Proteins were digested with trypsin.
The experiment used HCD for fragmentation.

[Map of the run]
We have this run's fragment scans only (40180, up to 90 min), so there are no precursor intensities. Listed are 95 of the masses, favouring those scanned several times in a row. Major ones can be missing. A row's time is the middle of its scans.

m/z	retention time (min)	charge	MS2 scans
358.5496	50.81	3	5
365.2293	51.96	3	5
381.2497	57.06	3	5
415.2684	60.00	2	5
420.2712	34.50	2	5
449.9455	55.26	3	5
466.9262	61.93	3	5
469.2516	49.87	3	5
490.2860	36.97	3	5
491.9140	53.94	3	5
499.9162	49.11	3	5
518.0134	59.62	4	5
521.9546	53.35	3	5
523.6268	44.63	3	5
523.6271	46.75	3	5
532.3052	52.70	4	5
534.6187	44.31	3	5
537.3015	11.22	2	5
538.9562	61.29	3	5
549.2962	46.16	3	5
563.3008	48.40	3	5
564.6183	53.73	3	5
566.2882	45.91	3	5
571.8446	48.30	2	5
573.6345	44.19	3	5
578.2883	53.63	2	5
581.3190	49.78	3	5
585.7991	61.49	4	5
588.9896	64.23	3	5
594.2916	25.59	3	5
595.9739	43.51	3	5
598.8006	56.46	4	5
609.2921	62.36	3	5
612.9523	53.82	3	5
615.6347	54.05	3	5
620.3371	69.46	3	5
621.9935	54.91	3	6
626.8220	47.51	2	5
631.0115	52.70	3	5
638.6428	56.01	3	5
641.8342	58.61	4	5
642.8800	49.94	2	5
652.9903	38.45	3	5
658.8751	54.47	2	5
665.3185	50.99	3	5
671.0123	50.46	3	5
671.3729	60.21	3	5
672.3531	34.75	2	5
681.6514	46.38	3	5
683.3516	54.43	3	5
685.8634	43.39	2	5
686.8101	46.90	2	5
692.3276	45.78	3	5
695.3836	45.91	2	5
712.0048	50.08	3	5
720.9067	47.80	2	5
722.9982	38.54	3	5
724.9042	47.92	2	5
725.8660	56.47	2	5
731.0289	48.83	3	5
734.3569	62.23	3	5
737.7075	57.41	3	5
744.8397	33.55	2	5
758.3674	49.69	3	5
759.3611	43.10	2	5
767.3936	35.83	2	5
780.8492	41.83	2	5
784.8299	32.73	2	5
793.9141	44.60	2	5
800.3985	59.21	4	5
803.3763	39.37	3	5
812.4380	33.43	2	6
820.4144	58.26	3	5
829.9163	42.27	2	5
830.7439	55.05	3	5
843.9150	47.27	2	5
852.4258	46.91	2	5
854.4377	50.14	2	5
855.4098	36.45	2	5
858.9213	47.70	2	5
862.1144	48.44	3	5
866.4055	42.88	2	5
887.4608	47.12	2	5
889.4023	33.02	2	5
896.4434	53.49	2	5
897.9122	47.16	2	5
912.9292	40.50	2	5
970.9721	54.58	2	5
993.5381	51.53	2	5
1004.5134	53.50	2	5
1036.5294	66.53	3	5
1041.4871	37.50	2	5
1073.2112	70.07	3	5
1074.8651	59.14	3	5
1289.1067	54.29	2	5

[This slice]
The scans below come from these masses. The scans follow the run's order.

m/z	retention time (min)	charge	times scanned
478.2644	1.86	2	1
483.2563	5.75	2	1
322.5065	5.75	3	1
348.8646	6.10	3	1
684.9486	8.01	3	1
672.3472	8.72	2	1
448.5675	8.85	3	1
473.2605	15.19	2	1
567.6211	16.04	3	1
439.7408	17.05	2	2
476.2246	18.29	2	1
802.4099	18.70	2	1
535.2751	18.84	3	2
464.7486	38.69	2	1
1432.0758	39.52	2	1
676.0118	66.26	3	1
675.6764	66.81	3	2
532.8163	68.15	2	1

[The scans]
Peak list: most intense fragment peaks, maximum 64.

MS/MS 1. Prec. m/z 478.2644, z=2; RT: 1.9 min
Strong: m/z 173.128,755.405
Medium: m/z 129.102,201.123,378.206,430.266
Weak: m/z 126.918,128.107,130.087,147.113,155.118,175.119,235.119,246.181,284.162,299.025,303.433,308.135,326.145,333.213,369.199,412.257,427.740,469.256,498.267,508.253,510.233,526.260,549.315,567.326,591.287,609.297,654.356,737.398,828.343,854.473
Assignments: 147.113: y1, 246.181: y2, 333.213: y3, 430.266: y4, 567.326: y5, 654.356: y6, 755.405: y7, 378.206: y7 2+, 854.473: y8, 427.740: y8 2+, 201.123: b2, 526.260: b5, 129.102: y1-H2O, 130.087: y1-NH3, 412.257: y4-H2O, 549.315: y5-H2O, 737.398: y7-H2O, 369.199: y7-H2O 2+, 508.253: b5-H2O, 173.128: a2, 498.267: a5, 469.256: prec-H2O 2+, 235.119: int. HP, 284.162: int. PSV, 308.135: int. TSH-H2O, 326.145: int. TSH
Candidate: TVTSHPSVK, almost certain

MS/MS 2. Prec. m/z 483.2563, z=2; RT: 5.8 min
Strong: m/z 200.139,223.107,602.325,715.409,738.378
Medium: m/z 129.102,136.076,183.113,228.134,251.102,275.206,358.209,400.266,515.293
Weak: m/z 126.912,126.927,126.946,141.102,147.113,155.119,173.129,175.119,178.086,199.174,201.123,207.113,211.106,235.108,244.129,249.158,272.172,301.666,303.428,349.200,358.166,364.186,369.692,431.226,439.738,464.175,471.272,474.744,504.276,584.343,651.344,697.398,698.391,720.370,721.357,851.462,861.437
Assignments: 175.119: y1, 272.172: y2, 400.266: y3, 515.293: y4, 602.325: y5, 301.666: y5 2+, 715.409: y6, 358.209: y6 2+, 439.738: y7 2+, 251.102: b2, 364.186: b3, 697.398: y6-H2O, 349.200: y6-H2O 2+, 431.226: y7-NH3 2+, 223.107: a2, 474.744: prec-NH3 2+, 173.129: int. LS-CO, 183.113: int. LS-H2O, 201.123: int. LS, 244.129: int. DK, 136.076: Y immonium
Candidate: SYLSDKPR, almost certain

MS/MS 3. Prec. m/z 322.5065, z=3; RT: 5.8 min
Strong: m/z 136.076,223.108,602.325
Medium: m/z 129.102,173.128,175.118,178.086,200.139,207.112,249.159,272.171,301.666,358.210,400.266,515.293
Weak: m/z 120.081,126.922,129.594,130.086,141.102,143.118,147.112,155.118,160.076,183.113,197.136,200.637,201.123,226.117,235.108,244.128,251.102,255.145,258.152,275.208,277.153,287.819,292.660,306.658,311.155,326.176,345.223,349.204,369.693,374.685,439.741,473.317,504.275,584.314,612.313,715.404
The same neutral mass as scan 2, in a different charge state and at about the same time. Recurring here: scan 2's y2, y3, y4, y5, y5 2+, y6, y6 2+ and y7 2+.
Assignments: 175.118: y1, 272.171: y2, 400.266: y3, 200.637: y3 2+, 515.293: y4, 258.152: y4 2+, 602.325: y5, 301.666: y5 2+, 715.404: y6, 358.210: y6 2+, 439.741: y7 2+, 251.102: b2, 255.145: y2-NH3, 584.314: y5-H2O, 292.660: y5-H2O 2+, 349.204: y6-H2O 2+, 223.108: a2, 173.128: int. LS-CO, 183.113: int. LS-H2O, 201.123: int. LS, 244.128: int. DK, 249.159: int. YL-CO, 277.153: int. YL, 136.076: Y immonium
Candidate: SYLSDKPR, almost certain

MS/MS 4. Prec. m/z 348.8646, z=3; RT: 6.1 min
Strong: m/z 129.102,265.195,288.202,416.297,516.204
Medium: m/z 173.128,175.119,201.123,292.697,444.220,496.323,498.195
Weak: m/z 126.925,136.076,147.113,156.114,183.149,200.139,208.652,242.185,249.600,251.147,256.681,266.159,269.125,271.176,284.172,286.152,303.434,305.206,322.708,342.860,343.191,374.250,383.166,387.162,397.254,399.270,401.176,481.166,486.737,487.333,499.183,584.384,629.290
Assignments: 175.119: y1, 288.202: y2, 416.297: y3, 208.652: y3 2+, 265.195: y4 2+, 322.708: y5 2+, 286.152: b2, 401.176: b3, 516.204: b4, 629.290: b5, 271.176: y2-NH3, 399.270: y3-NH3, 200.139: y3-NH3 2+, 256.681: y4-NH3 2+, 269.125: b2-NH3, 383.166: b3-H2O, 498.195: b4-H2O, 249.600: b4-H2O 2+, 342.860: prec-H2O 3+, 343.191: prec-NH3 3+, 242.185: int. LK, 387.162: int. RDD
Candidate: ERDDLKLR, almost certain

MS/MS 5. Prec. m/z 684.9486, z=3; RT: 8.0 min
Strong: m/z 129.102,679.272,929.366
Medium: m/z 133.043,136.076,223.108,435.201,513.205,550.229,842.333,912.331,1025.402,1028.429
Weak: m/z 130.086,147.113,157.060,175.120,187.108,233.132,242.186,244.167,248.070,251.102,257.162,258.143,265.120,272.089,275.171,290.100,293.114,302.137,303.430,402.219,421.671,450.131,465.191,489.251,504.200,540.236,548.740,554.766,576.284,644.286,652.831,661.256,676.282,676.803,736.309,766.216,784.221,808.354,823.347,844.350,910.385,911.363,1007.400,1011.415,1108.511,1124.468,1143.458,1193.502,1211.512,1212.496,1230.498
Assignments: 147.113: y1, 275.171: y2, 435.201: y3, 550.229: y4, 679.272: y5, 842.333: y6, 421.671: y6 2+, 929.366: y7, 465.191: y7 2+, 1028.429: y8, 1143.458: y9, 1230.498: y10, 242.186: b2, 402.219: b3, 489.251: b4, 576.284: b5, 736.309: b6, 823.347: b7, 910.385: b8, 1025.402: b9, 513.205: b9 2+, 1124.468: b10, 1211.512: b11, 129.102: y1-H2O, 130.086: y1-NH3, 257.162: y2-H2O, 258.143: y2-NH3, 661.256: y5-H2O, 911.363: y7-H2O, 912.331: y7-NH3, 1011.415: y8-NH3, 1212.496: y10-H2O, 1007.400: b9-H2O, 504.200: b9-H2O 2+, 1193.502: b11-H2O, 187.108: int. VS, 223.108: int. SY-CO, 248.070: int. C[Carbamidomethyl]S, 251.102: int. SY, 265.120: int. YE-CO, 272.089: int. SSD-H2O, 290.100: int. SSD, 293.114: int. YE, 302.137: int. SDV, 450.131: int. C[Carbamidomethyl]SSD, 133.043: C(cam) immonium, 136.076: Y immonium
Candidate: LKC[Carbamidomethyl]SSC[Carbamidomethyl]SSDVSYEDC[Carbamidomethyl]QK, almost certain

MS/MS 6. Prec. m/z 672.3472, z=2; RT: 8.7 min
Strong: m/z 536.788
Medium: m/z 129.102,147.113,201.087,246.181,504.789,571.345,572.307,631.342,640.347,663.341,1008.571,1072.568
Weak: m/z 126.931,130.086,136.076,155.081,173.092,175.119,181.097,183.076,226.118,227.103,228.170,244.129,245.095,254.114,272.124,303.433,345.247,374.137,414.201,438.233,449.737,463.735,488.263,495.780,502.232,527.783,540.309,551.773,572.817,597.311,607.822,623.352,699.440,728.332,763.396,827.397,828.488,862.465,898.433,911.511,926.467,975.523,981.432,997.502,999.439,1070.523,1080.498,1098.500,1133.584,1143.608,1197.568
Assignments: 147.113: y1, 246.181: y2, 345.247: y3, 571.345: y5, 699.440: y6, 828.488: y7, 975.523: y8, 488.263: y8 2+, 1072.568: y9, 536.788: y9 2+, 1143.608: y10, 572.307: y10 2+, 607.822: y11 2+, 201.087: b2, 272.124: b3, 999.439: b9, 1197.568: b11, 129.102: y1-H2O, 130.086: y1-NH3, 228.170: y2-H2O, 1008.571: y9-CH4SO, 504.789: y9-CH4SO 2+, 527.783: y9-H2O 2+, 540.309: y10-CH4SO 2+, 183.076: b2-H2O, 254.114: b3-H2O, 981.432: b9-H2O, 1080.498: b10-H2O, 1133.584: b11-CH4SO, 173.092: a2, 244.129: a3, 640.347: prec-CH4SO 2+, 663.341: prec-H2O 2+, 227.103: int. PE, 245.095: int. PM[Oxidation], 374.137: int. PM[Oxidation]E, 502.232: int. PM[Oxidation]EK, 728.332: int. PM[Oxidation]EKPE
Candidate: EAAPM[Oxidation]EKPEVVK, almost certain

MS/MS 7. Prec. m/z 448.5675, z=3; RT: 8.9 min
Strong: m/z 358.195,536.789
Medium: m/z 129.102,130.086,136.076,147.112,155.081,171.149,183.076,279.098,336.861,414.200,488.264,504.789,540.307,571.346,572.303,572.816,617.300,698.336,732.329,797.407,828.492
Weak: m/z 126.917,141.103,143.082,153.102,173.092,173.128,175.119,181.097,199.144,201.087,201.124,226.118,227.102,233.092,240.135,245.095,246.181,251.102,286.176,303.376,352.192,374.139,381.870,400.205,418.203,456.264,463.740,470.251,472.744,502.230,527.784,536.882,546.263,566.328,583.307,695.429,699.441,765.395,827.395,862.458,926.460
Same neutral mass as scan 6, at another charge and at about the same time. Shared peaks include that scan's b2, y1, y2, y5, y6, y8 2+, y9 2+ and y10 2+.
Assignments: 147.112: y1, 246.181: y2, 173.128: y3 2+, 571.346: y5, 286.176: y5 2+, 699.441: y6, 488.264: y8 2+, 536.789: y9 2+, 358.195: y9 3+, 572.303: y10 2+, 201.087: b2, 129.102: y1-H2O, 130.086: y1-NH3, 456.264: y8-CH4SO 2+, 504.789: y9-CH4SO 2+, 527.784: y9-H2O 2+, 540.307: y10-CH4SO 2+, 183.076: b2-H2O, 173.092: a2, 240.135: int. AAP, 374.139: int. PM[Oxidation]E, 502.230: int. PM[Oxidation]EK
Candidate: EAAPM[Oxidation]EKPEVVK, almost certain

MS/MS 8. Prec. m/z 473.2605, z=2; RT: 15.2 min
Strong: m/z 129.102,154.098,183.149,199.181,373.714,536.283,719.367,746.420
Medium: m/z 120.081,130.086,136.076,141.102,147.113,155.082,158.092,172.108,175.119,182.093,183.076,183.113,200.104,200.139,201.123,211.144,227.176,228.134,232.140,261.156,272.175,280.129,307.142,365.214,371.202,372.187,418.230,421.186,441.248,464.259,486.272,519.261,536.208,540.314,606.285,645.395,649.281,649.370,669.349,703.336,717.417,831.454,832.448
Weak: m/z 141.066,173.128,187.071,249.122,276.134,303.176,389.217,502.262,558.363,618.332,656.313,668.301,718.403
Assignments: 147.113: y1, 261.156: y2, 389.217: y3, 536.283: y4, 649.370: y5, 746.420: y6, 373.714: y6 2+, 200.104: b2, 129.102: y1-H2O, 130.086: y1-NH3, 371.202: y3-H2O, 372.187: y3-NH3, 519.261: y4-NH3, 182.093: b2-H2O, 183.076: b2-NH3, 280.129: b3-NH3, 172.108: a2, 464.259: prec-H2O 2+, 486.272: int. PIFQ, 120.081: F immonium
Candidate: QAPIFQNK, almost certain

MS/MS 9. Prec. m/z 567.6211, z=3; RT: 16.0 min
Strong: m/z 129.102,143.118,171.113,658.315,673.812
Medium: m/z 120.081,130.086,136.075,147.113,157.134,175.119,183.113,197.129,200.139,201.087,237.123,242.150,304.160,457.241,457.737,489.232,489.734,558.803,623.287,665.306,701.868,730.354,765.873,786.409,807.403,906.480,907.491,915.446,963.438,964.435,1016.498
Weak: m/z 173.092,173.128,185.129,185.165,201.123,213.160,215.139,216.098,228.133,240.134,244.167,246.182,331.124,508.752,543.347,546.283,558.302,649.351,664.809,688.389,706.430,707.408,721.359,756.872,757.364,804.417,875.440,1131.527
Assignments: 175.119: y1, 304.160: y2, 658.315: y5, 1016.498: y8, 508.752: y8 2+, 1131.527: y9, 623.287: y10 2+, 673.812: y11 2+, 730.354: y12 2+, 765.873: y13 2+, 171.113: b2, 242.150: b3, 915.446: b9, 664.809: y11-H2O 2+, 756.872: y13-H2O 2+, 757.364: y13-NH3 2+, 143.118: a2, 157.134: int. LA-CO, 185.129: int. LA, 197.129: int. LT-H2O, 215.139: int. LT, 216.098: int. TN, 331.124: int. TND
Candidate: GLALTNDTEKPQEER, almost certain

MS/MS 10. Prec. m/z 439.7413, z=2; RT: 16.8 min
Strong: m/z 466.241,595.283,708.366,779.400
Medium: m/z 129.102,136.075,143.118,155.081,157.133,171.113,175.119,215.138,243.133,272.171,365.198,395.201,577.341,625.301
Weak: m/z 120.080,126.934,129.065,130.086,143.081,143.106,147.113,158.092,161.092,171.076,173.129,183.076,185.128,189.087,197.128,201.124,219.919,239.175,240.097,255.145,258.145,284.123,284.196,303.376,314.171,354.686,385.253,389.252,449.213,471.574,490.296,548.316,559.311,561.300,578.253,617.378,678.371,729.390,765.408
Assignments: 175.119: y1, 395.201: y3, 466.241: y4, 595.283: y5, 708.366: y6, 354.686: y6 2+, 779.400: y7, 171.113: b2, 284.196: b3, 158.092: y1-NH3, 449.213: y4-NH3, 578.253: y5-NH3, 143.118: a2, 129.065: int. AG, 157.133: int. AI-CO, 185.128: int. AI, 215.138: int. IE-CO, 243.133: int. IE, 314.171: int. AIE, 136.075: Y immonium
Candidate: VAIEAGYR, highly likely

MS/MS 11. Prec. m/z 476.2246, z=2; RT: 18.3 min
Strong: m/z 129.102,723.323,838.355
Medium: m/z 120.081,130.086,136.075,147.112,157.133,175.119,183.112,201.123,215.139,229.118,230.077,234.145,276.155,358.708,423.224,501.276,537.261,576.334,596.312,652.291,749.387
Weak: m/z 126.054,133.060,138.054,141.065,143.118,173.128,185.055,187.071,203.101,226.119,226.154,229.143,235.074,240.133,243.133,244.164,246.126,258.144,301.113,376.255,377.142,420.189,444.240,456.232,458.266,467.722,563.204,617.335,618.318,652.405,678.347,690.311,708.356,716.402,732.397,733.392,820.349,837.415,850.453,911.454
Assignments: 147.112: y1, 276.155: y2, 423.224: y3, 537.261: y4, 652.291: y5, 723.323: y6, 838.355: y7, 229.118: b2, 129.102: y1-H2O, 130.086: y1-NH3, 258.144: y2-H2O, 820.349: y7-H2O, 201.123: a2, 187.071: int. DA, 230.077: int. DN, 301.113: int. ADN, 377.142: int. DNF, 120.081: F immonium
Candidate: LDADNFEK, almost certain

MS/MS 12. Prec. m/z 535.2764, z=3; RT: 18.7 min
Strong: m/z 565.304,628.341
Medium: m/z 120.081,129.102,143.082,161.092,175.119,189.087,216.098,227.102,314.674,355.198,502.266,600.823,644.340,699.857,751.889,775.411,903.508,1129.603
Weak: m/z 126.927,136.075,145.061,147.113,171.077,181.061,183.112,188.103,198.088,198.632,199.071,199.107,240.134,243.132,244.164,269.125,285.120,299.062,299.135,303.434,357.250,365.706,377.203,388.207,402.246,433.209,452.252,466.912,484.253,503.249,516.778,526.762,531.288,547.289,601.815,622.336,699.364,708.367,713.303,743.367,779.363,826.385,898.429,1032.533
Assignments: 175.119: y1, 402.246: y3, 531.288: y4, 628.341: y5, 314.674: y5 2+, 775.411: y6, 388.207: y6 2+, 903.508: y7, 452.252: y7 2+, 516.778: y8 2+, 1129.603: y9, 565.304: y9 2+, 600.823: y10 2+, 644.340: y11 2+, 708.367: y12 2+, 751.889: y13 2+, 189.087: b2, 699.364: y12-H2O 2+, 699.857: y12-NH3 2+, 743.367: y13-NH3 2+, 171.077: b2-H2O, 299.135: b3-H2O, 161.092: a2, 188.103: int. SQ-CO, 198.088: int. SQ-H2O, 199.107: int. PE-CO, 216.098: int. SQ, 227.102: int. PE, 355.198: int. PEK, 502.266: int. PEKF, 120.081: F immonium
Candidate: TSQSAPEKFPENLR, almost certain

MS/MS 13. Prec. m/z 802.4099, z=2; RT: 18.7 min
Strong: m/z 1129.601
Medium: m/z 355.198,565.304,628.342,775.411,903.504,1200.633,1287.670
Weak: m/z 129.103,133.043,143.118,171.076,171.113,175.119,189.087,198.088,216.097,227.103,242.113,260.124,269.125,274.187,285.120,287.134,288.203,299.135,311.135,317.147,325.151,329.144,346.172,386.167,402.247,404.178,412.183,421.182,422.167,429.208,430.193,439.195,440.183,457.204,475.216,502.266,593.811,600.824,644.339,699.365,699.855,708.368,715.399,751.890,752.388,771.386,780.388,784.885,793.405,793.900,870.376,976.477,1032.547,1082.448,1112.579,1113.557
Same neutral mass as scan 12, in a different charge state and at about the same time. Shared peaks include that scan's y6, y7, y9, y9 2+, y10 2+, y11 2+, y12 2+ and y13 2+.
Assignments: 175.119: y1, 288.203: y2, 402.247: y3, 628.342: y5, 775.411: y6, 903.504: y7, 1032.547: y8, 1129.601: y9, 565.304: y9 2+, 1200.633: y10, 600.824: y10 2+, 1287.670: y11, 644.339: y11 2+, 708.368: y12 2+, 751.890: y13 2+, 189.087: b2, 317.147: b3, 404.178: b4, 475.216: b5, 976.477: b9, 1112.579: y9-NH3, 699.365: y12-H2O 2+, 699.855: y12-NH3 2+, 171.076: b2-H2O, 299.135: b3-H2O, 386.167: b4-H2O, 457.204: b5-H2O, 793.405: prec-H2O 2+, 793.900: prec-NH3 2+, 198.088: int. SQ-H2O, 216.097: int. SQ, 227.103: int. PE, 269.125: int. QSA-H2O, 287.134: int. QSA, 355.198: int. PEK, 502.266: int. PEKF, 752.388: y13 2+ isotope
Candidate: TSQSAPEKFPENLR, almost certain

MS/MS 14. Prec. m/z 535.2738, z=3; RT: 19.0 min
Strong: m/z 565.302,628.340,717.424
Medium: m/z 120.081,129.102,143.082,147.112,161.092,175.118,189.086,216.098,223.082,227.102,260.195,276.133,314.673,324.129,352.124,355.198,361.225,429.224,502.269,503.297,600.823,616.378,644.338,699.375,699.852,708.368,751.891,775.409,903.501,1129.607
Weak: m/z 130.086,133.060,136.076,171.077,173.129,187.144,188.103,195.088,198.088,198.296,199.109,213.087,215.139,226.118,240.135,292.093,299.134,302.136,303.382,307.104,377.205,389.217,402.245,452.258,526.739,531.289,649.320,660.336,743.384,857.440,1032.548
Same neutral mass as scan 13, at another charge and at about the same time. The peaks in common include that scan's y7, y8, y9, y9 2+, y10 2+, y11 2+, y12 2+ and y13 2+.
Assignments: 175.118: y1, 402.245: y3, 531.289: y4, 628.340: y5, 314.673: y5 2+, 775.409: y6, 903.501: y7, 452.258: y7 2+, 1032.548: y8, 1129.607: y9, 565.302: y9 2+, 600.823: y10 2+, 644.338: y11 2+, 708.368: y12 2+, 751.891: y13 2+, 189.086: b2, 699.852: y12-NH3 2+, 171.077: b2-H2O, 299.134: b3-H2O, 161.092: a2, 188.103: int. SQ-CO, 198.088: int. SQ-H2O, 199.109: int. PE-CO, 216.098: int. SQ, 227.102: int. PE, 355.198: int. PEK, 502.269: int. PEKF, 120.081: F immonium
Candidate: TSQSAPEKFPENLR, almost certain

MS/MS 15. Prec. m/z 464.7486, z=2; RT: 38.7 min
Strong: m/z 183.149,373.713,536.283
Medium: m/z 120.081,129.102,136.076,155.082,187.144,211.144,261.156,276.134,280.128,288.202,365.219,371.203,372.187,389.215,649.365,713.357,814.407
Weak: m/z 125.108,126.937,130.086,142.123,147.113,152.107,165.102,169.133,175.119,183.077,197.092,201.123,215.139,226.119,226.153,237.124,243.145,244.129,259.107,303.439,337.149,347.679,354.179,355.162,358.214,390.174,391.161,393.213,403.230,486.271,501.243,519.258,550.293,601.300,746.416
Relative to scan 8, this peptide measures about 17.02 Da lighter. Recurring here: that scan's y1, y2, y3, y4, y5, y6 and y6 2+. Shifted by that mass: scan 8's b2 to 183.077.
Assignments: 147.113: y1, 261.156: y2, 389.215: y3, 536.283: y4, 649.365: y5, 746.416: y6, 373.713: y6 2+, 183.077: b2, 280.128: b3, 393.213: b4, 129.102: y1-H2O, 130.086: y1-NH3, 243.145: y2-H2O, 244.129: y2-NH3, 371.203: y3-H2O, 372.187: y3-NH3, 519.258: y4-NH3, 155.082: a2, 365.219: a4, 183.149: int. PI-CO, 211.144: int. PI, 276.134: int. FQ, 358.214: int. PIF, 390.174: int. FQN, 486.271: int. PIFQ, 120.081: F immonium
Candidate: [Gln->pyro-Glu]-QAPIFQNK, almost certain

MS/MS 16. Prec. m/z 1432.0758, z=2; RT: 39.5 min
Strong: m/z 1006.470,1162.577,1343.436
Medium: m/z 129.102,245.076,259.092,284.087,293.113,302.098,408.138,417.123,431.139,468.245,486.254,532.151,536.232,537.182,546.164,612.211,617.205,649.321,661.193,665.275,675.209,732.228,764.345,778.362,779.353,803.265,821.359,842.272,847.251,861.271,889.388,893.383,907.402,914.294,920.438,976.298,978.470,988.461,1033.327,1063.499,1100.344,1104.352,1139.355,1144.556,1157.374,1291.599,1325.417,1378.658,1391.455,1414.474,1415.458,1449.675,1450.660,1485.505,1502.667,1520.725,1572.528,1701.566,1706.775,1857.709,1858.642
Assignments: none made
Candidate: unidentified

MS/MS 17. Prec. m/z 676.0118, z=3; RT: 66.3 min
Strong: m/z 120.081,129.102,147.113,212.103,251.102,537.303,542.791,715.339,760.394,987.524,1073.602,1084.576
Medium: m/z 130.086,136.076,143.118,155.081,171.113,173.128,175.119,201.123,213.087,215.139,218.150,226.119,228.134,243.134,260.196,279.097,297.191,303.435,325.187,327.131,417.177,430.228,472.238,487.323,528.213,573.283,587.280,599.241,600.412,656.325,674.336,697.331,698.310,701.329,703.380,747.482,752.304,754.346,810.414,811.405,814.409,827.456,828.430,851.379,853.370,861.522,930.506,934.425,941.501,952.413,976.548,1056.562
Assignments: 147.113: y1, 260.196: y2, 487.323: y4, 600.412: y5, 747.482: y6, 861.522: y7, 976.548: y8, 1073.602: y9, 537.303: y9 2+, 279.097: b2, 752.304: b6, 851.379: b7, 952.413: b8, 129.102: y1-H2O, 130.086: y1-NH3, 1056.562: y9-NH3, 934.425: b8-H2O, 251.102: a2, 327.131: int. PN[Deamidated]N, 472.238: int. KEDV, 587.280: int. PN[Deamidated]NFL, 701.329: int. PN[Deamidated]NFLN, 120.081: F immonium, 136.076: Y immonium
Candidate: DYTKEDVTPN[Deamidated]NFLNILK via the M+1 peak, more likely than not; DYTKEDVTPNN[Deamidated]FLNILK via the M+1 peak, less likely

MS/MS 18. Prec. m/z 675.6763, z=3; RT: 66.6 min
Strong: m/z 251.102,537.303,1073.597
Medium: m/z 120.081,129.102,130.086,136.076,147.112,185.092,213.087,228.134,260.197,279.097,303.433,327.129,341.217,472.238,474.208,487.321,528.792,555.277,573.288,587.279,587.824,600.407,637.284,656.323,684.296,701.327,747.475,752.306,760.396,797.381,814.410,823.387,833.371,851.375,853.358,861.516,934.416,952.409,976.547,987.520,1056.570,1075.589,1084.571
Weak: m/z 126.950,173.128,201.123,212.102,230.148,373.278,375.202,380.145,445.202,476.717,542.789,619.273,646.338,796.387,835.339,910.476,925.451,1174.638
Assignments: 147.112: y1, 260.197: y2, 373.278: y3, 487.321: y4, 600.407: y5, 747.475: y6, 861.516: y7, 976.547: y8, 1073.597: y9, 537.303: y9 2+, 1174.638: y10, 587.824: y10 2+, 279.097: b2, 380.145: b3, 637.284: b5, 752.306: b6, 851.375: b7, 952.409: b8, 476.717: b8 2+, 129.102: y1-H2O, 130.086: y1-NH3, 1056.570: y9-NH3, 528.792: y9-NH3 2+, 619.273: b5-H2O, 833.371: b7-H2O, 934.416: b8-H2O, 251.102: a2, 823.387: a7, 173.128: int. VT-CO, 185.092: int. PN[Deamidated]-CO, 201.123: int. VT, 213.087: int. PN[Deamidated], 228.134: int. LN, 230.148: int. TK, 327.129: int. PN[Deamidated]N, 341.217: int. LNI, 375.202: int. NFL, 472.238: int. KEDV, 587.279: int. PN[Deamidated]NFL, 701.327: int. PN[Deamidated]NFLN, 120.081: F immonium, 136.076: Y immonium
Candidate: DYTKEDVTPN[Deamidated]NFLNILK, highly likely; DYTKEDVTPNN[Deamidated]FLNILK, less likely
Positional isomers that this scan does not fully resolve.

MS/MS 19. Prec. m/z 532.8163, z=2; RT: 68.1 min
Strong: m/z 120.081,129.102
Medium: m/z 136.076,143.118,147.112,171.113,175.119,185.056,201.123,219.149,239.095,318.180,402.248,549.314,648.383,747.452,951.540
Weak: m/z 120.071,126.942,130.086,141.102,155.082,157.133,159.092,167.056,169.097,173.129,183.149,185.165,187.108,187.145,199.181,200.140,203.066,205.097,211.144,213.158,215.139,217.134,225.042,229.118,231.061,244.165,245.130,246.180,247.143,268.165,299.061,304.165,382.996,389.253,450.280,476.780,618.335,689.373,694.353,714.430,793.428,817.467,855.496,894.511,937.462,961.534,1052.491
Assignments: 175.119: y1, 402.248: y4, 549.314: y5, 648.383: y6, 747.452: y7, 951.540: y9, 171.113: b2, 318.180: b3, 143.118: a2, 205.097: int. GF, 219.149: int. FV-CO, 247.143: int. FV, 304.165: int. GFV, 120.081: F immonium
Candidate: IGFVVFGLGR, almost certain

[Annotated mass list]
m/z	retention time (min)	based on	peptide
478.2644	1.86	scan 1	TVTSHPSVK
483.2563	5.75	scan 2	SYLSDKPR
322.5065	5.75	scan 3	SYLSDKPR
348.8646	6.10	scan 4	ERDDLKLR
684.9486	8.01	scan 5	LKC[Carbamidomethyl]SSC[Carbamidomethyl]SSDVSYEDC[Carbamidomethyl]QK
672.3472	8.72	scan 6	EAAPM[Oxidation]EKPEVVK
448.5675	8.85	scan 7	EAAPM[Oxidation]EKPEVVK
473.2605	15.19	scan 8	QAPIFQNK
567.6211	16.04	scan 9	GLALTNDTEKPQEER
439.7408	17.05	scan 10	VAIEAGYR
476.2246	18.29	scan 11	LDADNFEK
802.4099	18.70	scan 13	TSQSAPEKFPENLR
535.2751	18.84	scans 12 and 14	TSQSAPEKFPENLR
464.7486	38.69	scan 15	[Gln->pyro-Glu]-QAPIFQNK
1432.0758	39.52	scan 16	unlabelled
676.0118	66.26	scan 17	DYTKEDVTPN[Deamidated]NFLNILK via the M+1 peak (uncertain)
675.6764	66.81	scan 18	DYTKEDVTPN[Deamidated]NFLNILK (site uncertain)
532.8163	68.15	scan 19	IGFVVFGLGR